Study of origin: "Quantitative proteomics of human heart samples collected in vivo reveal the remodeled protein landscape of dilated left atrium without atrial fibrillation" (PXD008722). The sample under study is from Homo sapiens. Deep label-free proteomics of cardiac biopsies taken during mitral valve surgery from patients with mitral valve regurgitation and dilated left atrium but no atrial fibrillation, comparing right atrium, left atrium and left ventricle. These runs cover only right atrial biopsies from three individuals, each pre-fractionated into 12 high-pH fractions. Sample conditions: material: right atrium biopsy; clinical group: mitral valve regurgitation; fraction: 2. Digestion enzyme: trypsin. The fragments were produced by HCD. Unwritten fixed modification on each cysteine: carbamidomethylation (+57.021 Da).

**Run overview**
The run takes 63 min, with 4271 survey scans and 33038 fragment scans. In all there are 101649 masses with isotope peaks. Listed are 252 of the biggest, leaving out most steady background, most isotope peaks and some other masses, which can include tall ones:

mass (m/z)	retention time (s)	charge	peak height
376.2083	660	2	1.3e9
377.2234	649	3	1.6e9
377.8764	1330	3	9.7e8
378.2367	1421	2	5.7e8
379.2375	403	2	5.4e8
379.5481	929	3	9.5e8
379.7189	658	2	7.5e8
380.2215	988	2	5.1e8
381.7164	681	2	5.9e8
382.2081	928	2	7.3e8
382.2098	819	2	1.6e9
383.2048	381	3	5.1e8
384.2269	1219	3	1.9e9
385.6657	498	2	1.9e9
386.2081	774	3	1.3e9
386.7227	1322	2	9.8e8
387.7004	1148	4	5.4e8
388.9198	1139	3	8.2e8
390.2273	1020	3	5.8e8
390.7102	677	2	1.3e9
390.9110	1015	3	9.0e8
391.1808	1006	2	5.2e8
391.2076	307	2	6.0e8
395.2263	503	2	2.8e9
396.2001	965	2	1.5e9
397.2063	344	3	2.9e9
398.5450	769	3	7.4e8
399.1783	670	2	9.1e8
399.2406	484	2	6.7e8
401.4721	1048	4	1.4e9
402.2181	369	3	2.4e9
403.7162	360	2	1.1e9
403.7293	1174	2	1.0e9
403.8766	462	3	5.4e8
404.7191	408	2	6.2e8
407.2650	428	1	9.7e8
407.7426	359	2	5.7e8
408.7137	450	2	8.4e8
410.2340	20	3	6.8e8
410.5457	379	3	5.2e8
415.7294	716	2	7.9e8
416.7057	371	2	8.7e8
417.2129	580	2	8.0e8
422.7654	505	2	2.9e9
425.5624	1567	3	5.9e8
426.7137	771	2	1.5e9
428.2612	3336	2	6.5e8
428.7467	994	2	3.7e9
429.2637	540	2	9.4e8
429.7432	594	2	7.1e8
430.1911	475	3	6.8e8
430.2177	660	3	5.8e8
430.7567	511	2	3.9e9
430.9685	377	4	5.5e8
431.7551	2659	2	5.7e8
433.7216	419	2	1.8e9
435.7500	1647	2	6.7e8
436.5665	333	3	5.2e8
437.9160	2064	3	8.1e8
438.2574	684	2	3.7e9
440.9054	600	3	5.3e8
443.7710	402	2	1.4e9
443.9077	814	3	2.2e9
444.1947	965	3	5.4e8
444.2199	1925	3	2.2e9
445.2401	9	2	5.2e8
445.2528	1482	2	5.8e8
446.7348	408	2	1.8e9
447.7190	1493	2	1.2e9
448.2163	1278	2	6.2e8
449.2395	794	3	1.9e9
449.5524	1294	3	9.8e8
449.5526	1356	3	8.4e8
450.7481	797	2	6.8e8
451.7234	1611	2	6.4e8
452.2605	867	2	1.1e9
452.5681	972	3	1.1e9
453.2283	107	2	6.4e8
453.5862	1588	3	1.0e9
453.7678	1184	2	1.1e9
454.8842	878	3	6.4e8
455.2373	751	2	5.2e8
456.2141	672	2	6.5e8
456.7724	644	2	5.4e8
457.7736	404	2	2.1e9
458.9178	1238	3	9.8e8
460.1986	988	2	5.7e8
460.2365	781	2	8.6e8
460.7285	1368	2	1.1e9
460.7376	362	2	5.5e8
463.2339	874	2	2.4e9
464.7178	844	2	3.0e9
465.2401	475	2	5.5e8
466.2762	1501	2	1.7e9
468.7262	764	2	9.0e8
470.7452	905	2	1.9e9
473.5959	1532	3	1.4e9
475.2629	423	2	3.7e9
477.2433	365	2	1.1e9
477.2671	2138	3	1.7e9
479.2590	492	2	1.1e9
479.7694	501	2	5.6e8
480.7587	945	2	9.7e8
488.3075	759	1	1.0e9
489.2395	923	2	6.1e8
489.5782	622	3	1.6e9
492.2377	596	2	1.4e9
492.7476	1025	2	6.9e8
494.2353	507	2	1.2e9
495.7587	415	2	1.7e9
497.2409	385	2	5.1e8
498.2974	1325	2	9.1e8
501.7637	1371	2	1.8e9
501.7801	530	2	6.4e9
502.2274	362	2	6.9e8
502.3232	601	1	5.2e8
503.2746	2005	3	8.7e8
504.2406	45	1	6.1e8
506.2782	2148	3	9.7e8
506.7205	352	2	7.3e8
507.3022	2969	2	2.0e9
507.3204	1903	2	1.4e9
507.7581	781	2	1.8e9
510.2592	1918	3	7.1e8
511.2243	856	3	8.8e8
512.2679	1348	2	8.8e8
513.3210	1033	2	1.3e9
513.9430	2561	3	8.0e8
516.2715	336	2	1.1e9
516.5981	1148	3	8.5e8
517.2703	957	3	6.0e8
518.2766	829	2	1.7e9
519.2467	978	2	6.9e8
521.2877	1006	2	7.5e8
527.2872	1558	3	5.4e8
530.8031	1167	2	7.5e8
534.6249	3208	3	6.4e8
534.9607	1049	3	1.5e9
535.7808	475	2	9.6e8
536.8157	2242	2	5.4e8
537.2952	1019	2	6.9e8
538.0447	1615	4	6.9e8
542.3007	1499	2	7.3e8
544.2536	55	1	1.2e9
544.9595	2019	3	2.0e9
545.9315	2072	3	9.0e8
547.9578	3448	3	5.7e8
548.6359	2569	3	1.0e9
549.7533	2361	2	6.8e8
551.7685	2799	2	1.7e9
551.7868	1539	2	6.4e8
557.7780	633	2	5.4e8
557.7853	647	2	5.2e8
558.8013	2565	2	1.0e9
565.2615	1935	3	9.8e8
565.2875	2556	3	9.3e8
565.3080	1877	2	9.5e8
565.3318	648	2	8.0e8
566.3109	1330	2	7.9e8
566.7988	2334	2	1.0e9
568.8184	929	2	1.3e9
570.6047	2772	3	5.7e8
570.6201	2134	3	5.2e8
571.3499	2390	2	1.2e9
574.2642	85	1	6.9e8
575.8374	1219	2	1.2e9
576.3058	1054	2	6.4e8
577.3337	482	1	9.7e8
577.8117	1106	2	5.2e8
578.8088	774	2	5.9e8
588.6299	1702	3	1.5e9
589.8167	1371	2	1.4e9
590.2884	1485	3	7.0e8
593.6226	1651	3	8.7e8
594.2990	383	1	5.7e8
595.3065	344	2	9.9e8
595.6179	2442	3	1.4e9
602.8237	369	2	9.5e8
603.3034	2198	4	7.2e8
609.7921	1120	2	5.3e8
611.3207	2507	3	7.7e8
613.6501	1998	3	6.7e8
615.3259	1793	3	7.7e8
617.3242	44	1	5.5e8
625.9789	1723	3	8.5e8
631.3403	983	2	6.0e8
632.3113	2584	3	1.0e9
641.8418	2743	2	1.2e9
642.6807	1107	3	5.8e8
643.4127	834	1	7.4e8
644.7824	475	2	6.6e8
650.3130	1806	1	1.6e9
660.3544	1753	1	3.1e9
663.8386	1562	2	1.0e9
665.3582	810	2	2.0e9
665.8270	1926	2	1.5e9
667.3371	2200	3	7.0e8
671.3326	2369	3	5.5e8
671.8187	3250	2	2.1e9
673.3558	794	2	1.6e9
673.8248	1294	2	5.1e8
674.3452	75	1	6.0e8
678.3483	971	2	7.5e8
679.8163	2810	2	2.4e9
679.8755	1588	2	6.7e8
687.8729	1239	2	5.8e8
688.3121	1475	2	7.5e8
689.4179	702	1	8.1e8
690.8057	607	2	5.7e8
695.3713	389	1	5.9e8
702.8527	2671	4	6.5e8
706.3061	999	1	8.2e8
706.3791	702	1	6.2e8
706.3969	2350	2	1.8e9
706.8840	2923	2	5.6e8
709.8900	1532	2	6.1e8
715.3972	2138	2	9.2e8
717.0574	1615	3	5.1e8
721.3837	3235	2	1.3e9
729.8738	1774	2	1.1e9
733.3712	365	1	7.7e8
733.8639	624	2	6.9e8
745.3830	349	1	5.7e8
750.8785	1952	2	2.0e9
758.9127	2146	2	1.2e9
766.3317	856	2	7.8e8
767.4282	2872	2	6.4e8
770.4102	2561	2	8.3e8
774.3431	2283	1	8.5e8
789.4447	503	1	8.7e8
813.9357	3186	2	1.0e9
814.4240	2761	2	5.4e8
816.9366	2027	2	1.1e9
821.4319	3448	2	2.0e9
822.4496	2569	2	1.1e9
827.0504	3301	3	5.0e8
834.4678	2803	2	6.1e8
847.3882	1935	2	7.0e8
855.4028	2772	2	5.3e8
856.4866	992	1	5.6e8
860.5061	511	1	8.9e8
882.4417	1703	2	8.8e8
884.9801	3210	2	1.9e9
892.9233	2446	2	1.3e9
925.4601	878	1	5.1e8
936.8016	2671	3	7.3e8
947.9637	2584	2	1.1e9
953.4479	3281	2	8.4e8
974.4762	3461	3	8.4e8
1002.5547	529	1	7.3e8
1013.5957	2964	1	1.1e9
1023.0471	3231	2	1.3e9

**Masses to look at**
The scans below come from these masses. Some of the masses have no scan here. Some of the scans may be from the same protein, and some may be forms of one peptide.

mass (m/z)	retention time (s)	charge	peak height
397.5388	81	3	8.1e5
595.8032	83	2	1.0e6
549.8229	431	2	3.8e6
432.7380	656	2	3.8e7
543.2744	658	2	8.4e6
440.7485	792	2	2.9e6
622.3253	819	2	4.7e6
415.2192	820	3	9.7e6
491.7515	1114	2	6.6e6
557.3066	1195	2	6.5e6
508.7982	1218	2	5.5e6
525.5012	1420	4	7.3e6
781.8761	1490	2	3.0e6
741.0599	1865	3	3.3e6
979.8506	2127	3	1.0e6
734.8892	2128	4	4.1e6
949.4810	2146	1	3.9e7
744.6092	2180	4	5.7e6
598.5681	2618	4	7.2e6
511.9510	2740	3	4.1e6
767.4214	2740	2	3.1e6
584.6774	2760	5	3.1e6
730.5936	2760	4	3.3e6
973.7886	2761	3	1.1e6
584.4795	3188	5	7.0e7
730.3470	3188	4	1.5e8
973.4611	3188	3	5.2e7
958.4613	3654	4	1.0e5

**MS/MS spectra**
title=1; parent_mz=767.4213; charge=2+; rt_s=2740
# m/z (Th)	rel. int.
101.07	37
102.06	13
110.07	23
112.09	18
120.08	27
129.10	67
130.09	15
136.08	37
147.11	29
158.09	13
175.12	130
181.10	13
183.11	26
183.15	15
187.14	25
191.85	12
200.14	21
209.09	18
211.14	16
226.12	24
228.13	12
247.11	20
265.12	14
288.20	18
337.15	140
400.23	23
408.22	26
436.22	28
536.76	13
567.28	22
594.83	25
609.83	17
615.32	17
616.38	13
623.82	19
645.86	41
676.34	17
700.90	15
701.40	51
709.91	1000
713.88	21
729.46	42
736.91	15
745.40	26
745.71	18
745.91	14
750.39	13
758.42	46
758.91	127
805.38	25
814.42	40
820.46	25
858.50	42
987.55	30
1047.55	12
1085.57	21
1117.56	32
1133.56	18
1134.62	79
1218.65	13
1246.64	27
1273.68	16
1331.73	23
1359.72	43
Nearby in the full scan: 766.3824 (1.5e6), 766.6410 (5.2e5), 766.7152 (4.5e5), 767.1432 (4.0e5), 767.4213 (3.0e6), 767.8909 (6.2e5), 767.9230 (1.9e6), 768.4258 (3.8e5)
Sequences that fit:
#1 DKRFEELTNLIR (0.99)
Marked peaks: 102.06 E immonium, 112.09 R-NH3 immonium, 120.08 F immonium, 158.09 y(1)-NH3, 175.12 y(1), 200.14 int(NL-CO), 226.12 b(2)-H2O, 228.13 int(NL), 288.20 y(2), 400.23 b(3), 567.28 b(9)(2+), 616.38 y(5), 623.82 b(10)(2+), 645.86 y(10)(2+), 676.34 b(5), 700.90 y(11)-H2O(2+), 701.40 y(11)-NH3(2+), 709.91 y(11)(2+), 729.46 y(6), 758.42 precursor-H2O(2+), 758.91 precursor-NH3(2+), 805.38 b(6), 858.50 y(7), 987.55 y(8), 1133.56 b(9), 1134.62 y(9), 1218.65 a(10), 1246.64 b(10), 1273.68 y(10)-NH3, 1331.73 a(11), 1359.72 b(11)

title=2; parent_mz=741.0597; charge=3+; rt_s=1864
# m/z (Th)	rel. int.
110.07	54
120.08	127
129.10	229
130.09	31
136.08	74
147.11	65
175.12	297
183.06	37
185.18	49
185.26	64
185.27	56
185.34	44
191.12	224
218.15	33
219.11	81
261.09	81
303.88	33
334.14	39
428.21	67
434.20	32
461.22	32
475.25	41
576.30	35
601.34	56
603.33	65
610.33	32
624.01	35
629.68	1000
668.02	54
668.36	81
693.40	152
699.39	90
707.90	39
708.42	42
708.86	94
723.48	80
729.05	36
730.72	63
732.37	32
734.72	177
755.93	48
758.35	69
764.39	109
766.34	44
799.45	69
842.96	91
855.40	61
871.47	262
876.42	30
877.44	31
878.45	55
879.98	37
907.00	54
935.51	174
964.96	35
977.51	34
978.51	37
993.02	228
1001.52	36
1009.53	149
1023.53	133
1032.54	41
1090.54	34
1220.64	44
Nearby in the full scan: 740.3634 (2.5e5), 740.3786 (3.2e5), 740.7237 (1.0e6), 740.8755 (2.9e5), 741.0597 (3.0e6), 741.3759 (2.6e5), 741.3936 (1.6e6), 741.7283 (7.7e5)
Sequences that fit:
#1 AFDGAGSSLGRAPSPRPGPGPLR via the M+1 peak (0.90)
Marked peaks: 120.08 F immonium, 175.12 y(1), 191.12 a(2), 219.11 b(2), 334.14 b(3), 601.34 y(12)(2+), 629.68 y(20)(3+), 668.02 y(21)(3+), 668.36 y(21)(3+) isotope, 693.40 y(7), 699.39 y(14)-NH3(2+), 707.90 y(14)(2+), 734.72 precursor-H2O(3+), 755.93 y(15)-NH3(2+), 764.39 b(16)(2+), 799.45 y(16)-NH3(2+), 842.96 y(17)-NH3(2+), 871.47 y(18)-NH3(2+), 879.98 y(18)(2+), 907.00 y(19)-NH3(2+), 935.51 y(20)-NH3(2+), 993.02 y(21)-NH3(2+), 1023.53 b(22)(2+)

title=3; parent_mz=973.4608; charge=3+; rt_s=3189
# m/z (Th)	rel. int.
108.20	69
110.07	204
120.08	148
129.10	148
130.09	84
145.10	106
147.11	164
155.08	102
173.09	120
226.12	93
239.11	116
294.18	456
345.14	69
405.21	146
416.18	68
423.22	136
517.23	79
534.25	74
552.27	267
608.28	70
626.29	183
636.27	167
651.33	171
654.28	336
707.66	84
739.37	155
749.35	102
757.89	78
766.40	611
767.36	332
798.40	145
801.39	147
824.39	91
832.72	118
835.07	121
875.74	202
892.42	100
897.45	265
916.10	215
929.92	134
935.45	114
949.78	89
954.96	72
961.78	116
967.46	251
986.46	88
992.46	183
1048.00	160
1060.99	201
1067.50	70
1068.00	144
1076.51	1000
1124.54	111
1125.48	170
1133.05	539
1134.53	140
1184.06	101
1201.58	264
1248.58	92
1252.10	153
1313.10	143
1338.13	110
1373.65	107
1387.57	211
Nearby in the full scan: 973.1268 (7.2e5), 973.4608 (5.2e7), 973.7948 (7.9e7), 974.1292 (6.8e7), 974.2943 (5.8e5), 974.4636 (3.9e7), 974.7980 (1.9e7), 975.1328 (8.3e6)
Sequences that fit:
#1 ATAGDTHLGGEDFDNRLVNHFVEEFK (0.99)
Marked peaks: 110.07 H immonium, 120.08 F immonium, 129.10 y(1)-H2O, 130.09 y(1)-NH3, 145.10 a(2), 147.11 y(1), 155.08 b(2)-H2O, 173.09 b(2), 226.12 b(3)-H2O, 239.11 int(TH), 294.18 y(2), 345.14 int(TAGD), 405.21 y(3)-H2O, 416.18 b(5), 423.22 y(3), 517.23 b(6), 534.25 y(4)-H2O, 552.27 y(4), 626.29 a(7), 636.27 b(7)-H2O, 651.33 y(5), 654.28 b(7), 739.37 a(8), 749.35 b(8)-H2O, 757.89 y(12)-NH3(2+), 766.40 y(12)(2+), 767.36 b(8), 798.40 y(6), 824.39 b(9), 892.42 y(23)(3+), 897.45 y(14)(2+), 916.10 y(24)(3+), 949.78 y(25)(3+), 954.96 y(15)(2+), 967.46 precursor-H2O(3+), 992.46 b(19)(2+), 1048.00 y(17)(2+), 1060.99 b(20)(2+), 1067.50 y(18)-H2O(2+), 1068.00 y(18)-NH3(2+), 1076.51 y(18)(2+), 1124.54 y(19)-NH3(2+), 1125.48 b(12), 1133.05 y(19)(2+), 1134.53 b(21)(2+), 1184.06 b(22)(2+), 1201.58 y(20)(2+), 1248.58 b(23)(2+), 1252.10 y(21)(2+), 1313.10 b(24)(2+), 1338.13 y(23)(2+), 1373.65 y(24)(2+), 1387.57 b(14)

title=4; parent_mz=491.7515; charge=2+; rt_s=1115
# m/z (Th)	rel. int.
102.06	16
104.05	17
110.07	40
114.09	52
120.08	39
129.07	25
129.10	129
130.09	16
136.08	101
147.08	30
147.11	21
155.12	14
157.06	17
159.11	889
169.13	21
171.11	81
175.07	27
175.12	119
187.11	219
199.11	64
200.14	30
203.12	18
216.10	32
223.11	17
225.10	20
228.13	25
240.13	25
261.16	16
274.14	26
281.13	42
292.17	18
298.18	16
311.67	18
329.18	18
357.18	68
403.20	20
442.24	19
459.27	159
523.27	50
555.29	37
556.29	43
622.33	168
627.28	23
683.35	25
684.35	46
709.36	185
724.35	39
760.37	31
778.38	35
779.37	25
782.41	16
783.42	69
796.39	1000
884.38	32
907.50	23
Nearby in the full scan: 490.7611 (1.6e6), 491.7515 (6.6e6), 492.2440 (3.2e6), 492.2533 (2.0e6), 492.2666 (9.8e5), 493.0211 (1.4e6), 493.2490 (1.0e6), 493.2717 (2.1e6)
Sequences that fit:
#1 SVSSYGNIR (0.99)
Marked peaks: 136.08 Y immonium, 147.08 int(SS-CO), 157.06 int(SS-H2O), 159.11 a(2), 175.07 int(SS), 175.12 y(1), 187.11 b(2), 200.14 int(NI-CO), 228.13 int(NI), 274.14 b(3), 311.67 y(5)(2+), 442.24 y(4)-NH3, 459.27 y(4), 622.33 y(5), 709.36 y(6), 778.38 y(7)-H2O, 779.37 y(7)-NH3, 796.39 y(7)

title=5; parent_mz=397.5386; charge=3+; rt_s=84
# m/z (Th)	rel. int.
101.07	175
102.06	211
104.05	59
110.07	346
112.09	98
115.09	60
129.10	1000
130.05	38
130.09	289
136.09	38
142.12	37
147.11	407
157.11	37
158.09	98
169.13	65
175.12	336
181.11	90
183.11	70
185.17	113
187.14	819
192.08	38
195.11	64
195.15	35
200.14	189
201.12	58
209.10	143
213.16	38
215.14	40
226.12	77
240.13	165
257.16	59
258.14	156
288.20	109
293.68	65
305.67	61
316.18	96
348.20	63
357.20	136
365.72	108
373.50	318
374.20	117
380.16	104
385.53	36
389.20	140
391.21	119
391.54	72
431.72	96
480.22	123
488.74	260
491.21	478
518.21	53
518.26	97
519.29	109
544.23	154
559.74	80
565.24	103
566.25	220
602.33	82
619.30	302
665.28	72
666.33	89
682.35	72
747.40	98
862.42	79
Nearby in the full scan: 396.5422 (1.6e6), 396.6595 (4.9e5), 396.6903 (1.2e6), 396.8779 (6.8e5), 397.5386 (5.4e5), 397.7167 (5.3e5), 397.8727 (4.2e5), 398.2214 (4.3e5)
Sequences that fit:
#1 TLNDKTENQK (0.99)
Marked peaks: 101.07 Q immonium, 102.06 E immonium, 129.10 y(1)-H2O, 130.09 y(1)-NH3, 147.11 y(1), 187.14 a(2), 195.11 y(3)(2+), 215.14 b(2), 257.16 y(2)-H2O, 258.14 y(2)-NH3, 374.20 y(6)(2+), 431.72 y(7)(2+), 480.22 y(8)-NH3(2+), 488.74 y(8)(2+), 518.26 y(4), 619.30 y(5), 747.40 y(6), 862.42 y(7)

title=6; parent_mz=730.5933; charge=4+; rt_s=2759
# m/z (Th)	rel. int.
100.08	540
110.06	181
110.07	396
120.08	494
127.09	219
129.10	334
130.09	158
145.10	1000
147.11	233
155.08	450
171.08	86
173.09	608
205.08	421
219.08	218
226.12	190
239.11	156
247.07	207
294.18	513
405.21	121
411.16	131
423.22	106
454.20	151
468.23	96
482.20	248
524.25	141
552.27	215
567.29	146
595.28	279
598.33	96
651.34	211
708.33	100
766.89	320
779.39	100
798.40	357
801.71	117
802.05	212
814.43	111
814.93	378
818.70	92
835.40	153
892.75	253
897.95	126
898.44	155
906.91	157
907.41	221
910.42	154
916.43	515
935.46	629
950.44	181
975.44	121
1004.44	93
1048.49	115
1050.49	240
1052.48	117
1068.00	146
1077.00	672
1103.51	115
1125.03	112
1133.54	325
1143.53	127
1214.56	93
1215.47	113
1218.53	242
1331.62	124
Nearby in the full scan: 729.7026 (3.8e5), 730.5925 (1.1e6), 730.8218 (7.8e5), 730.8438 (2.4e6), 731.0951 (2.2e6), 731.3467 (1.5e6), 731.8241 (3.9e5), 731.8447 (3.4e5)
Against scan 3, this peptide measures about 0.98 Da heavier. The peaks in common include scan 3's b(2), y(1), y(2), y(3), y(4), y(5) and y(6). Shifted by that mass, divided by the ion's charge: that scan's y(12)(2+) to 766.89, y(14)(2+) to 897.95, y(17)(2+) to 1048.49, y(18)(2+) to 1077.00, y(19)(2+) to 1133.54.
Sequences that fit:
#1 ATAGDTHLGGEDFDNRLVN(+0.98)HFVEEFK (0.98)
Marked peaks: 110.07 H immonium, 120.08 F immonium, 129.10 y(1)-H2O, 130.09 y(1)-NH3, 145.10 a(2), 147.11 y(1), 155.08 b(2)-H2O, 173.09 b(2), 226.12 b(3)-H2O, 239.11 int(TH), 294.18 y(2), 405.21 y(3)-H2O, 411.16 int(GDTH), 423.22 y(3), 468.23 y(7)(2+), 552.27 y(4), 651.34 y(5), 766.89 y(12)(2+), 798.40 y(6), 801.71 y(20)(3+), 802.05 y(20)(3+) isotope, 835.40 y(21)(3+), 892.75 y(23)(3+), 897.95 y(14)(2+), 898.44 y(14)(2+) isotope, 916.43 y(24)(3+), 935.46 y(7), 1048.49 y(17)(2+), 1050.49 y(8), 1052.48 b(20)-H2O(2+), 1068.00 y(18)-H2O(2+), 1077.00 y(18)(2+), 1125.03 y(19)-NH3(2+), 1133.54 y(19)(2+)

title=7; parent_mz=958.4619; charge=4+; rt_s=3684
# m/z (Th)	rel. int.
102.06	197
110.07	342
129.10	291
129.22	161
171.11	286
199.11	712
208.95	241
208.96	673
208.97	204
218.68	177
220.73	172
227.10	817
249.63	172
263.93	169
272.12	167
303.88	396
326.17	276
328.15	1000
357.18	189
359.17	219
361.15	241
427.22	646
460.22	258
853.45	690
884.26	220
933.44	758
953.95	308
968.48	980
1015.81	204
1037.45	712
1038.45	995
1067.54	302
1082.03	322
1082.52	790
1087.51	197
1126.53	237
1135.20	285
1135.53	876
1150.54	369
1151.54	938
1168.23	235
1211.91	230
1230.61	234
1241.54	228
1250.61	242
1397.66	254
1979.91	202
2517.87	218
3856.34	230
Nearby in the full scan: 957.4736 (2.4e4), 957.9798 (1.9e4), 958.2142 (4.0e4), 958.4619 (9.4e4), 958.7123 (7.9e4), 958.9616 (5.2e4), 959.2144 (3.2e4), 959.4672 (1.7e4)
Sequences that fit: unidentified

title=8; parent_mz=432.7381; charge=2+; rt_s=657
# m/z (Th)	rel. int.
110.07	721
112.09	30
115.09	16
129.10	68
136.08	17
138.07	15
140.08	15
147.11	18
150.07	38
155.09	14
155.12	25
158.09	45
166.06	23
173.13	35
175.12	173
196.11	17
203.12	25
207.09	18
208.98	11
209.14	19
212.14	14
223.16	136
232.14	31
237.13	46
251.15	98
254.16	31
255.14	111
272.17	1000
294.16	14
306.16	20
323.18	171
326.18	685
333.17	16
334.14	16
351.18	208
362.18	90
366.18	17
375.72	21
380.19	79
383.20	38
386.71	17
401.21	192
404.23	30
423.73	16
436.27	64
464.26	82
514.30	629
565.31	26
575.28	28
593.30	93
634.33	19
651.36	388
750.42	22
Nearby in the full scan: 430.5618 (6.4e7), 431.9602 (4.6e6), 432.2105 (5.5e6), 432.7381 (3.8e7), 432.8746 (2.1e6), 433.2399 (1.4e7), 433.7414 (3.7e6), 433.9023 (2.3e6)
Sequences that fit:
#1 GGVHIEPR (0.99)
Marked peaks: 110.07 H immonium, 112.09 R-NH3 immonium, 158.09 y(1)-NH3, 175.12 y(1), 196.11 b(3)-H2O, 209.14 int(VH-CO), 223.16 int(HI-CO), 237.13 int(VH), 251.15 int(HI), 254.16 y(2)-H2O, 255.14 y(2)-NH3, 272.17 y(2), 294.16 int(GVH), 323.18 a(4), 326.18 y(5)(2+), 333.17 b(4)-H2O, 351.18 b(4), 362.18 int(HIE-H2O), 375.72 y(6)(2+), 380.19 int(HIE), 383.20 y(3)-H2O, 401.21 y(3), 404.23 y(7)(2+), 423.73 precursor-H2O(2+), 436.27 a(5), 464.26 b(5), 514.30 y(4), 565.31 a(6), 593.30 b(6), 634.33 y(5)-NH3, 651.36 y(5), 750.42 y(6)

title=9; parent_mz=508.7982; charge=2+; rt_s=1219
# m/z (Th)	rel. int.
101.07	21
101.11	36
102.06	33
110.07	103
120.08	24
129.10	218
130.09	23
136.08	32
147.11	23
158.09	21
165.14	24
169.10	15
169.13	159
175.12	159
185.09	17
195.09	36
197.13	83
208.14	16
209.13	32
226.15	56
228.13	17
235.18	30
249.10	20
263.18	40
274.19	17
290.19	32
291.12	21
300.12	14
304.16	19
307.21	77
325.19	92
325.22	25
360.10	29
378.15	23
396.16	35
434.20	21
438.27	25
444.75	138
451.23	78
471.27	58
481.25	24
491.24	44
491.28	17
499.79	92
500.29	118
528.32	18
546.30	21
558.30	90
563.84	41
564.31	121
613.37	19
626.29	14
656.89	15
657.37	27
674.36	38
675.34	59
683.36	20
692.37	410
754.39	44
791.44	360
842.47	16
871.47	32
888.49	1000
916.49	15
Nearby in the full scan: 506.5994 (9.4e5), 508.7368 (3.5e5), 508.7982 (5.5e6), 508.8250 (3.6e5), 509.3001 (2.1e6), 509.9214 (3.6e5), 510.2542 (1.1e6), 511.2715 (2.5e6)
Sequences that fit:
#1 KPVQIFER (0.99)
Marked peaks: 101.07 Q immonium, 101.11 a(1), 102.06 E immonium, 120.08 F immonium, 158.09 y(1)-NH3, 169.13 int(PV-CO), 175.12 y(1), 197.13 int(PV), 208.14 b(2)-H2O, 209.13 b(2)-NH3, 226.15 b(2), 228.13 int(VQ), 304.16 y(2), 307.21 b(3)-H2O, 325.19 int(PVQ), 325.22 b(3), 434.20 y(3)-NH3, 438.27 int(PVQI), 444.75 y(7)(2+), 451.23 y(3), 499.79 precursor-H2O(2+), 500.29 precursor-NH3(2+), 546.30 y(4)-H2O, 564.31 y(4), 674.36 y(5)-H2O, 675.34 y(5)-NH3, 692.37 y(5), 791.44 y(6), 842.47 b(7), 871.47 y(7)-NH3, 888.49 y(7)

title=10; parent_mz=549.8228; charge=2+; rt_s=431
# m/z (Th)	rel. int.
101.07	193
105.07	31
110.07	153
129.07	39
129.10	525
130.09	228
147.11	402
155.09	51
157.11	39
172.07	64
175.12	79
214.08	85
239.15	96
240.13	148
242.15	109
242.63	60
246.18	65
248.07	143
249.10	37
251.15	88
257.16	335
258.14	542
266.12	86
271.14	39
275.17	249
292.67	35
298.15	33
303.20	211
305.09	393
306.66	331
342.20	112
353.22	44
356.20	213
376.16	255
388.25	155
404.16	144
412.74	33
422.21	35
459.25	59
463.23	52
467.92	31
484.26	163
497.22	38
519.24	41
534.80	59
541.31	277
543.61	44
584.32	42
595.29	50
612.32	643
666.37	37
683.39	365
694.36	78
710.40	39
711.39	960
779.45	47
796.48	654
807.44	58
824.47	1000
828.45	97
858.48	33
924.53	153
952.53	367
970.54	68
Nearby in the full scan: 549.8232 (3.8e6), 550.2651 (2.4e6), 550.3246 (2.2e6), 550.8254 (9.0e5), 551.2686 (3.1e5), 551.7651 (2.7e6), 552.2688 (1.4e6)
Sequences that fit:
#1 RQAQQVIQK (0.99)
Marked peaks: 101.07 Q immonium, 129.10 y(1)-H2O, 130.09 y(1)-NH3, 147.11 y(1), 242.15 int(IQ), 242.63 b(4)(2+), 257.16 y(2)-H2O, 258.14 y(2)-NH3, 275.17 y(2), 298.15 b(5)-NH3(2+), 306.66 b(5)(2+), 388.25 y(3), 412.74 b(7)(2+), 484.26 b(4), 541.31 precursor-NH3(2+), 584.32 a(5), 595.29 b(5)-NH3, 612.32 b(5), 683.39 a(6), 694.36 b(6)-NH3, 711.39 b(6), 796.48 a(7), 807.44 b(7)-NH3, 824.47 b(7), 924.53 a(8), 952.53 b(8)

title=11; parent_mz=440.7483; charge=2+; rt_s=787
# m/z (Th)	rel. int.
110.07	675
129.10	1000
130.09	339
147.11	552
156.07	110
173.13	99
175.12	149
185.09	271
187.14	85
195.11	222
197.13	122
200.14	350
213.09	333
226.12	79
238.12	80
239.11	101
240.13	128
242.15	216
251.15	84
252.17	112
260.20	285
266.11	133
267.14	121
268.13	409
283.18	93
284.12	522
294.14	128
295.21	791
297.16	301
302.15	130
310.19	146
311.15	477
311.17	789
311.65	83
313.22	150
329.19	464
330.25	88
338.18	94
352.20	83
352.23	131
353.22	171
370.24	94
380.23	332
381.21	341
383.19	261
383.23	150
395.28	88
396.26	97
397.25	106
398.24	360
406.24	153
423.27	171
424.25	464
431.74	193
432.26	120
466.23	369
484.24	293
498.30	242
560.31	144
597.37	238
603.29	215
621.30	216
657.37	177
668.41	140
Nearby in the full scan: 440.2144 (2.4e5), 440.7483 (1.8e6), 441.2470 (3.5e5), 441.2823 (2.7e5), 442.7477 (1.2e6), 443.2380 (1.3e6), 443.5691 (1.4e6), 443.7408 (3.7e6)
Sequences that fit: none found

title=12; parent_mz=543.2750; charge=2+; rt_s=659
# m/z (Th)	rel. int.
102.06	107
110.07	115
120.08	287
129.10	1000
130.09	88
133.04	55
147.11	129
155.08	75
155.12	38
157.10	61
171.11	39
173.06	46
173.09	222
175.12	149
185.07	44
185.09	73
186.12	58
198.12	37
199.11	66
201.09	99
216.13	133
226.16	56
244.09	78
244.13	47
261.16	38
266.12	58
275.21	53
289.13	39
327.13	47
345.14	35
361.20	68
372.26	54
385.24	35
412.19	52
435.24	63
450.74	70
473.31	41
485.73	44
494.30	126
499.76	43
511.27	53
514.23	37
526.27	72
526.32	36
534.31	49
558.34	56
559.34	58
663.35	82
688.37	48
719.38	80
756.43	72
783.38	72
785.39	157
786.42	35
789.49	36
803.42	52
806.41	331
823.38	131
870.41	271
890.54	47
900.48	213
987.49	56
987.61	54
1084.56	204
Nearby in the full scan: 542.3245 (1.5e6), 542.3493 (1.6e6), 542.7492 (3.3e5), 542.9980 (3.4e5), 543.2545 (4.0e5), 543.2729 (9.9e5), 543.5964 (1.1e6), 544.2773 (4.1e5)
Sequences that fit:
#1 SKSSM(+15.99)FQVR (0.98)
Marked peaks: 120.08 F immonium, 175.12 y(1), 198.12 b(2)-H2O, 199.11 b(2)-NH3, 216.13 b(2), 499.76 y(8)(2+), 511.27 precursor-CH4SO(2+), 719.38 y(6)-CH4SO, 783.38 y(6), 806.41 y(7)-CH4SO, 870.41 y(7)
Further peaks fit a co-eluting peptide: AEDGATPSPSNETPKK, charge 3, m/z 543.60; its peaks: 147.11 y(1), 201.09 b(2), 275.21 y(2), 372.26 y(3), 473.31 y(4), 803.42 y(7), 900.48 y(8), 1084.56 y(10)

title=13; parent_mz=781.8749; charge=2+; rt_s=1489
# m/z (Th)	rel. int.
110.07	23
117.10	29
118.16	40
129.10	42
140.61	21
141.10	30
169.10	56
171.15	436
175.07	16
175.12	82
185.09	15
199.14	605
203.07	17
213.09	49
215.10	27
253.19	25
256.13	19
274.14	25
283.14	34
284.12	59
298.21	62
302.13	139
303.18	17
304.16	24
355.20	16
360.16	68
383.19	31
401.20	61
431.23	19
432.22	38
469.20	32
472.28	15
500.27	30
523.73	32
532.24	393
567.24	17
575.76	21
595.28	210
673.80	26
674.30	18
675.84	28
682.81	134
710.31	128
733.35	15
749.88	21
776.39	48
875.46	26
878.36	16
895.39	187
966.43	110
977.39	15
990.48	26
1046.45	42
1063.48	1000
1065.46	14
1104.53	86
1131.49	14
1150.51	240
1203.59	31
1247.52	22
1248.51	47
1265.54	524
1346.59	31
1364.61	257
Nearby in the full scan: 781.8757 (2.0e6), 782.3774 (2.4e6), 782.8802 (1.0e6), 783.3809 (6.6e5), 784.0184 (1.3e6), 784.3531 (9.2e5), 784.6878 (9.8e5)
Sequences that fit:
#1 PDFVNDVSEKEQR (0.90)
Marked peaks: 175.12 y(1), 185.09 a(2), 213.09 b(2), 303.18 y(2), 360.16 b(3), 432.22 y(3), 675.84 y(11)(2+), 733.35 y(12)(2+), 776.39 y(6), 875.46 y(7), 990.48 y(8), 1104.53 y(9), 1203.59 y(10)

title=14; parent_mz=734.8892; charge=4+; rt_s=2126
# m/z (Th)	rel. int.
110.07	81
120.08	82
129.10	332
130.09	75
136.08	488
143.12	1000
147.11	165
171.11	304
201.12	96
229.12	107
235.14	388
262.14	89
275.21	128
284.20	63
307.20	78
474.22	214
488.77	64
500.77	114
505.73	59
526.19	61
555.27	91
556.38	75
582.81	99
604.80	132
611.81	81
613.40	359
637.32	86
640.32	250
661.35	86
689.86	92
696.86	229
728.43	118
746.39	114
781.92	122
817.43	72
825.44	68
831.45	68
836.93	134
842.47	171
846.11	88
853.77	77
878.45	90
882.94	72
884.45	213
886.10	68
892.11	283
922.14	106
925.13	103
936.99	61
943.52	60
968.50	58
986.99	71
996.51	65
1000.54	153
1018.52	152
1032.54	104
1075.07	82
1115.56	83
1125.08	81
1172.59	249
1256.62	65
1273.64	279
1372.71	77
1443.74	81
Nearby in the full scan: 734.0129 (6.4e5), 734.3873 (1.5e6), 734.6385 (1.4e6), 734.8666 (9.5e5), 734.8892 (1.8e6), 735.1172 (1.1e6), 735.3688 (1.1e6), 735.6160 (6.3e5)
Sequences that fit:
#1 GIIDSTVGEHRQVVAVTGDGTNDGPALKK via the M+2 peak (0.99)
Marked peaks: 110.07 H immonium, 129.10 y(1)-H2O, 130.09 y(1)-NH3, 143.12 a(2), 147.11 y(1), 171.11 b(2), 201.12 int(TV), 229.12 int(ID), 275.21 y(2), 284.20 b(3), 307.20 y(6)(2+), 500.77 y(10)(2+), 556.38 y(5), 613.40 y(6), 637.32 y(13)(2+), 696.86 b(13)(2+), 728.43 y(7), 746.39 b(14)(2+), 781.92 b(15)(2+), 825.44 y(8)-NH3, 831.45 b(16)(2+), 842.47 y(8), 846.11 y(25)(3+), 884.45 y(26)(3+), 922.14 y(27)(3+), 943.52 y(9), 996.51 b(20)(2+), 1000.54 y(10), 1115.56 y(11), 1125.08 y(22)(2+), 1172.59 y(12), 1256.62 y(13)-NH3, 1273.64 y(13), 1372.71 y(14), 1443.74 y(15)

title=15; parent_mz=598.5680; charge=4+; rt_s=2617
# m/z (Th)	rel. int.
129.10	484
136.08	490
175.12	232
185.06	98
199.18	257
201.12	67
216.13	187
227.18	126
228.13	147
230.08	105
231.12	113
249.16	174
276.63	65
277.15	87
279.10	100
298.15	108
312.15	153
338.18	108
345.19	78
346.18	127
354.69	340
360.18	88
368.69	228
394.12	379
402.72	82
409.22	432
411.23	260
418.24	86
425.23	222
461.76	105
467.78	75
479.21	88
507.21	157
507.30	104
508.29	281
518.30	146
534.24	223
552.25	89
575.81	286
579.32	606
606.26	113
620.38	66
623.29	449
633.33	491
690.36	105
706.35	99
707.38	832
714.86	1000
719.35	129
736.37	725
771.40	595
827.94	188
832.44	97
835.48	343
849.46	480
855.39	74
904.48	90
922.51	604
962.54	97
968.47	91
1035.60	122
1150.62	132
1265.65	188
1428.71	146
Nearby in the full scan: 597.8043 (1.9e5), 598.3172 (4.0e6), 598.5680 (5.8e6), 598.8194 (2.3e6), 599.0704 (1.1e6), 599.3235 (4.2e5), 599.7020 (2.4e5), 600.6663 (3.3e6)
Sequences that fit: unknown

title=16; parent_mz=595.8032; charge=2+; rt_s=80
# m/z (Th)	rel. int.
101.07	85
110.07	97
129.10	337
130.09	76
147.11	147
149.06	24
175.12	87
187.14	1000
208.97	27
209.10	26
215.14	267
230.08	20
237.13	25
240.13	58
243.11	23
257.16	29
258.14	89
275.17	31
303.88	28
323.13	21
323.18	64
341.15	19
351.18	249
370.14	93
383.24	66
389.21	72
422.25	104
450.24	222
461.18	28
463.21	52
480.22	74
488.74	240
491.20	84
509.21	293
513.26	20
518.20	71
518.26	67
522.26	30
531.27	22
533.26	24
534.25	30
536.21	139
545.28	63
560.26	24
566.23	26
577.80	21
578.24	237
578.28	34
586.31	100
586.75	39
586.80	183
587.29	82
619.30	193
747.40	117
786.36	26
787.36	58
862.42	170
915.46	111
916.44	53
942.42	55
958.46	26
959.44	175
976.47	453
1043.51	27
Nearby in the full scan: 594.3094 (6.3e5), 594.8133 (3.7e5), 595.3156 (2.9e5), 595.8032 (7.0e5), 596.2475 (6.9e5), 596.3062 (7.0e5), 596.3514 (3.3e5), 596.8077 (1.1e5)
Same neutral mass as scan 5, at another charge and at about the same time. Recurring here: that scan's b(2), y(1), y(4), y(5), y(6), y(7) and y(8)(2+).
Sequences that fit:
#1 TLNDKTENQK (0.99)
Marked peaks: 101.07 Q immonium, 129.10 y(1)-H2O, 130.09 y(1)-NH3, 147.11 y(1), 187.14 a(2), 215.14 b(2), 230.08 int(ND), 243.11 int(NQ), 257.16 y(2)-H2O, 258.14 y(2)-NH3, 275.17 y(2), 389.21 y(3), 480.22 y(8)-NH3(2+), 488.74 y(8)(2+), 518.26 y(4), 545.28 y(9)(2+), 586.80 precursor-H2O(2+), 587.29 precursor-NH3(2+), 619.30 y(5), 747.40 y(6), 862.42 y(7), 958.46 y(8)-H2O, 959.44 y(8)-NH3, 976.47 y(8)

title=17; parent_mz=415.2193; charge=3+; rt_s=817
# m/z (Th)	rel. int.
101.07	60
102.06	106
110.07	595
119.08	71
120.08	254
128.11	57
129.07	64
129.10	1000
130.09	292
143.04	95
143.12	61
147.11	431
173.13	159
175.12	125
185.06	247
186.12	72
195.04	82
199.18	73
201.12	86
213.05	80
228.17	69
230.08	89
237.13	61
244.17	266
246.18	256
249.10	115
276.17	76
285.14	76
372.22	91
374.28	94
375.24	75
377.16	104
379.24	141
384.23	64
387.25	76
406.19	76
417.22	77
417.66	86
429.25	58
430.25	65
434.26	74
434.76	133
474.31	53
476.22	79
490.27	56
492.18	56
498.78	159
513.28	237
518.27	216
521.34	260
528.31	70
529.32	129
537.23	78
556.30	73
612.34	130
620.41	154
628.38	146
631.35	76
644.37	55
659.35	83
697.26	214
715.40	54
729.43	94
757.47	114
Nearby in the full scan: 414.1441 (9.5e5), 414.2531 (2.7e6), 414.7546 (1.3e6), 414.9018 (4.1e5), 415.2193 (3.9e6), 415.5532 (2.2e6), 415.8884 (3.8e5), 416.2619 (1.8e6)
Sequences that fit:
#1 DNEQHVFKVK (0.99)
Marked peaks: 101.07 Q immonium, 102.06 E immonium, 110.07 H immonium, 120.08 F immonium, 129.10 y(1)-H2O, 130.09 y(1)-NH3, 147.11 y(1), 213.05 b(2)-NH3, 228.17 y(2)-H2O, 230.08 b(2), 246.18 y(2), 374.28 y(3), 375.24 int(VFK), 379.24 y(6)(2+), 434.76 y(7)-NH3(2+), 474.31 int(VFKV), 498.78 y(8)-H2O(2+), 521.34 y(4), 556.30 y(9)-NH3(2+), 620.41 y(5), 757.47 y(6)
Further peaks fit a co-eluting peptide: RQVEVLTNQR, charge 3, m/z 414.90; its peaks: 175.12 y(1), 384.23 b(3), 417.22 y(3), 513.28 b(4), 518.27 y(4), 612.34 b(5), 631.35 y(5)

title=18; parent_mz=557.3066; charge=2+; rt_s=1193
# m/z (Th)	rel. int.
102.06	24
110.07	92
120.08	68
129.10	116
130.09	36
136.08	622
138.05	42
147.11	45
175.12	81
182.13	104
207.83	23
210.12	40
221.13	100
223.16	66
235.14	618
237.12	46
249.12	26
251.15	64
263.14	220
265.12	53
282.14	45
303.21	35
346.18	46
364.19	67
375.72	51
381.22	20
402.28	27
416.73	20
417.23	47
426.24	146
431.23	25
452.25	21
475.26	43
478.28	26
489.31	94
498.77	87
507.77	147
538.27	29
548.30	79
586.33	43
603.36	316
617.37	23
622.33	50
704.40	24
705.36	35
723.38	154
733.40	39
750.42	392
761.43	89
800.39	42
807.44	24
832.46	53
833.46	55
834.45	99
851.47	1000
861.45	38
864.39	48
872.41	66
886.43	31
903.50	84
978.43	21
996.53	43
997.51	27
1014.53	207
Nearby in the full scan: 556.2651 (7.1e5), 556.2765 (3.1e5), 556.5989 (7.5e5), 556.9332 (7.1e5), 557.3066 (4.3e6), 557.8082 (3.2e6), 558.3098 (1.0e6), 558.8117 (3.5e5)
Sequences that fit:
#1 VYTFNSVRK (0.99)
Marked peaks: 120.08 F immonium, 129.10 y(1)-H2O, 130.09 y(1)-NH3, 136.08 Y immonium, 147.11 y(1), 221.13 int(TF-CO), 235.14 a(2), 237.12 int(YT-CO), 249.12 int(TF), 263.14 b(2), 265.12 int(YT), 303.21 y(2), 346.18 b(3)-H2O, 364.19 b(3), 375.72 y(6)(2+), 402.28 y(3), 417.23 y(7)-H2O(2+), 426.24 y(7)(2+), 489.31 y(4), 498.77 y(8)-H2O(2+), 507.77 y(8)(2+), 548.30 precursor-H2O(2+), 586.33 y(5)-NH3, 603.36 y(5), 733.40 y(6)-NH3, 750.42 y(6), 833.46 y(7)-H2O, 834.45 y(7)-NH3, 851.47 y(7), 996.53 y(8)-H2O, 997.51 y(8)-NH3, 1014.53 y(8)

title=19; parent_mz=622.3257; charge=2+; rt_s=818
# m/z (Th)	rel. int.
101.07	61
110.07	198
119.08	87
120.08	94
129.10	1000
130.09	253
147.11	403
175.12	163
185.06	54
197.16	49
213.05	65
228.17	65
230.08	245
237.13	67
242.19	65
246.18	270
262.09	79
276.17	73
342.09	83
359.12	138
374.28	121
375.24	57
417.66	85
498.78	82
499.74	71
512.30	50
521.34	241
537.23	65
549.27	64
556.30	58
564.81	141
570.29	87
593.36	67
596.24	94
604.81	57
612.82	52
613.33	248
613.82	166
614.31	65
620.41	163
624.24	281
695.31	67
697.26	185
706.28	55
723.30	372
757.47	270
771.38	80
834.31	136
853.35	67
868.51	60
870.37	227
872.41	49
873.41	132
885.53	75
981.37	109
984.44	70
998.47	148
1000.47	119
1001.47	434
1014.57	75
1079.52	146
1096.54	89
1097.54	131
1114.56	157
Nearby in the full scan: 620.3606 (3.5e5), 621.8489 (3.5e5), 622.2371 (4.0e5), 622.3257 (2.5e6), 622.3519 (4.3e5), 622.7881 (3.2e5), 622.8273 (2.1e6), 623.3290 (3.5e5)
Same neutral mass as scan 17, at another charge and at about the same time. Recurring here: that scan's b(2), y(1), y(2), y(3), y(4), y(5) and y(6).
Sequences that fit:
#1 DNEQHVFKVK (0.99)
Marked peaks: 101.07 Q immonium, 110.07 H immonium, 120.08 F immonium, 129.10 y(1)-H2O, 130.09 y(1)-NH3, 147.11 y(1), 213.05 b(2)-NH3, 228.17 y(2)-H2O, 230.08 b(2), 237.13 int(HV), 246.18 y(2), 276.17 int(FK), 342.09 b(3)-NH3, 359.12 b(3), 374.28 y(3), 375.24 int(VFK), 498.78 y(8)-H2O(2+), 499.74 b(8)(2+), 512.30 int(HVFK), 521.34 y(4), 549.27 b(9)(2+), 556.30 y(9)-NH3(2+), 564.81 y(9)(2+), 596.24 a(5), 620.41 y(5), 624.24 b(5), 695.31 a(6), 706.28 b(6)-NH3, 723.30 b(6), 757.47 y(6), 853.35 b(7)-NH3, 868.51 y(7)-NH3, 870.37 b(7), 885.53 y(7), 998.47 b(8), 1014.57 y(8), 1079.52 b(9)-H2O, 1097.54 b(9)

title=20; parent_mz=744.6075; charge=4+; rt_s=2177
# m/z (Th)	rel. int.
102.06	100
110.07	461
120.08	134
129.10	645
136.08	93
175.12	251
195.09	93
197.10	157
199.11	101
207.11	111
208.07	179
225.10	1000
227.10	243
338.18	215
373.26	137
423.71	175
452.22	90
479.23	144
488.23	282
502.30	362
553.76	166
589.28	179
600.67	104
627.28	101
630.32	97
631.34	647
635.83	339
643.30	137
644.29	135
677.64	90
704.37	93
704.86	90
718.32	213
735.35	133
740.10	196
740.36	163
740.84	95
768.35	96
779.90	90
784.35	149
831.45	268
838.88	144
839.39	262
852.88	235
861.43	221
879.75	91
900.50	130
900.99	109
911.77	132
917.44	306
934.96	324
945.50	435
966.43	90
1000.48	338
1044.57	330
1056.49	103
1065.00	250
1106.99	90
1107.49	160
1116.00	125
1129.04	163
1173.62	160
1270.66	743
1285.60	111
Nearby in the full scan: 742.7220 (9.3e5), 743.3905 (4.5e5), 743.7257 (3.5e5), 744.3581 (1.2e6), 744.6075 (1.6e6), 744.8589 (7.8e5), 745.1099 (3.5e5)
Sequences that fit: unknown

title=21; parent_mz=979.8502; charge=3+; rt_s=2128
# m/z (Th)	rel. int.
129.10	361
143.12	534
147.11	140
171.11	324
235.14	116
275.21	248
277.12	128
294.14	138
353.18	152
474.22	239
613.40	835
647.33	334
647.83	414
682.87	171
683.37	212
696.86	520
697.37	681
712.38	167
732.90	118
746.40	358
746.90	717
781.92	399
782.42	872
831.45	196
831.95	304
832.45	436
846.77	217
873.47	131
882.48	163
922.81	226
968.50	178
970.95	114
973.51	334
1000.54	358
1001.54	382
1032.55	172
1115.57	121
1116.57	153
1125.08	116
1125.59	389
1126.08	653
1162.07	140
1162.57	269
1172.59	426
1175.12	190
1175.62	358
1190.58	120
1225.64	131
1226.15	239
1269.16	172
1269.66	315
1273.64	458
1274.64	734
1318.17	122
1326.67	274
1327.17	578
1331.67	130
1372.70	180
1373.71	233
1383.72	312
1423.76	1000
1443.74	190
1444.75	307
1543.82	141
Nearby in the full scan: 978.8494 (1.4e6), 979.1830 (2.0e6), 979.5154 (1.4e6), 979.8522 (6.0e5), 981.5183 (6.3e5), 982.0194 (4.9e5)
Sequences that fit:
#1 GIIDSTVGEHRQ(+0.98)VVAVTGDGTNDGPALKK via the M+2 peak (0.45)
#2 GIIDSTVGEHRQVVAVTGDGTNDGPALKK via the M+3 peak (0.45)
Either deamidation, or the instrument picked a heavier isotope.
Marked peaks for the leading candidate: 129.10 y(1)-H2O, 143.12 a(2), 147.11 y(1), 171.11 b(2), 275.21 y(2), 613.40 y(6), 647.83 b(12)(2+), 697.37 b(13)(2+), 746.90 b(14)(2+), 782.42 b(15)(2+), 831.95 b(16)(2+), 832.45 b(16)(2+) isotope, 873.47 b(17)-H2O(2+), 882.48 b(17)(2+), 968.50 b(19)(2+), 973.51 precursor-NH3(3+), 1000.54 y(10), 1001.54 y(10) isotope, 1032.55 y(20)(2+), 1115.57 y(11), 1116.57 y(22)-H2O(2+), 1125.59 y(22)(2+), 1126.08 y(22)(2+) isotope, 1162.07 b(23)(2+), 1162.57 b(23)(2+) isotope, 1172.59 y(12), 1175.12 y(23)(2+), 1175.62 y(23)(2+) isotope, 1190.58 b(24)(2+), 1225.64 y(24)(2+), 1226.15 y(24)(2+) isotope, 1269.16 y(25)(2+), 1269.66 y(25)(2+) isotope, 1273.64 y(13), 1274.64 b(26)(2+), 1318.17 y(26)-NH3(2+), 1326.67 y(26)(2+), 1327.17 y(26)(2+) isotope, 1372.70 y(14), 1373.71 y(14) isotope, 1443.74 y(15), 1444.75 y(15) isotope

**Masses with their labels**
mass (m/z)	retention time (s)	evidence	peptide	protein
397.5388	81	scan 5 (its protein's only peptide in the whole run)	TLNDKTENQK	LZTFL1 (rests on one peptide)
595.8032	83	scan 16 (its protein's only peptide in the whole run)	TLNDKTENQK	LZTFL1 (rests on one peptide)
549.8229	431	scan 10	RQAQQVIQK	RPTOR
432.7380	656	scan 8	GGVHIEPR	NDUFB2
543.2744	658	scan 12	SKSSM(+15.99)FQVR	CD36
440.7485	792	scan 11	unassigned	-
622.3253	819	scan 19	DNEQHVFKVK	CFB
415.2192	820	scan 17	DNEQHVFKVK	CFB
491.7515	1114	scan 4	SVSSYGNIR	RPTOR
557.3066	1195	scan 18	VYTFNSVRK	ATP2B4 (or a close relative)
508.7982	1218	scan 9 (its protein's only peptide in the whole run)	KPVQIFER	DGUOK (rests on one peptide)
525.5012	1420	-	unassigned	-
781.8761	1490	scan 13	PDFVNDVSEKEQR	CTTN
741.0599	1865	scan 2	AFDGAGSSLGRAPSPRPGPGPLR via the M+1 peak	PPP1R13L
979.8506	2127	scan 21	GIIDSTVGEHRQ(+0.98)VVAVTGDGTNDGPALKK via the M+2 peak (uncertain)	ATP2B4
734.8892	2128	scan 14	GIIDSTVGEHRQVVAVTGDGTNDGPALKK via the M+2 peak	ATP2B4
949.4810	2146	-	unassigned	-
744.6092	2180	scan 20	unassigned	-
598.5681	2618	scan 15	unassigned	-
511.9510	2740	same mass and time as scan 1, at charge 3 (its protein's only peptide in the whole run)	DKRFEELTNLIR	EIF3CL (or a close relative) (rests on one peptide)
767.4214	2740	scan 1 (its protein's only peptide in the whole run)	DKRFEELTNLIR	EIF3CL (or a close relative) (rests on one peptide)
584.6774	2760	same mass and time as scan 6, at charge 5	ATAGDTHLGGEDFDNRLVN(+0.98)HFVEEFK	HSPA1A
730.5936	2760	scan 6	ATAGDTHLGGEDFDNRLVN(+0.98)HFVEEFK	HSPA1A
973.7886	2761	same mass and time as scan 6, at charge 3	ATAGDTHLGGEDFDNRLVN(+0.98)HFVEEFK	HSPA1A
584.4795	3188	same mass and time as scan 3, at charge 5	ATAGDTHLGGEDFDNRLVNHFVEEFK	HSPA1A
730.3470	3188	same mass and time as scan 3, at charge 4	ATAGDTHLGGEDFDNRLVNHFVEEFK	HSPA1A
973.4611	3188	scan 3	ATAGDTHLGGEDFDNRLVNHFVEEFK	HSPA1A
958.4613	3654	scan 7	unassigned	-

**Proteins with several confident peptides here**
- Scans 4 and 10: 2 peptides of Regulatory-associated protein of mTOR (RPTOR, Q8N122). These scans cover residues 719-727 and 1000-1008 of its 1335 residues.
- Scans 14, 18 and 21: 2 peptides of Plasma membrane calcium-transporting ATPase 4 (ATP2B4, P23634). These scans cover residues 565-573 and 767-795 of its 1241 residues. 1 of the peptides could also come from a close relative.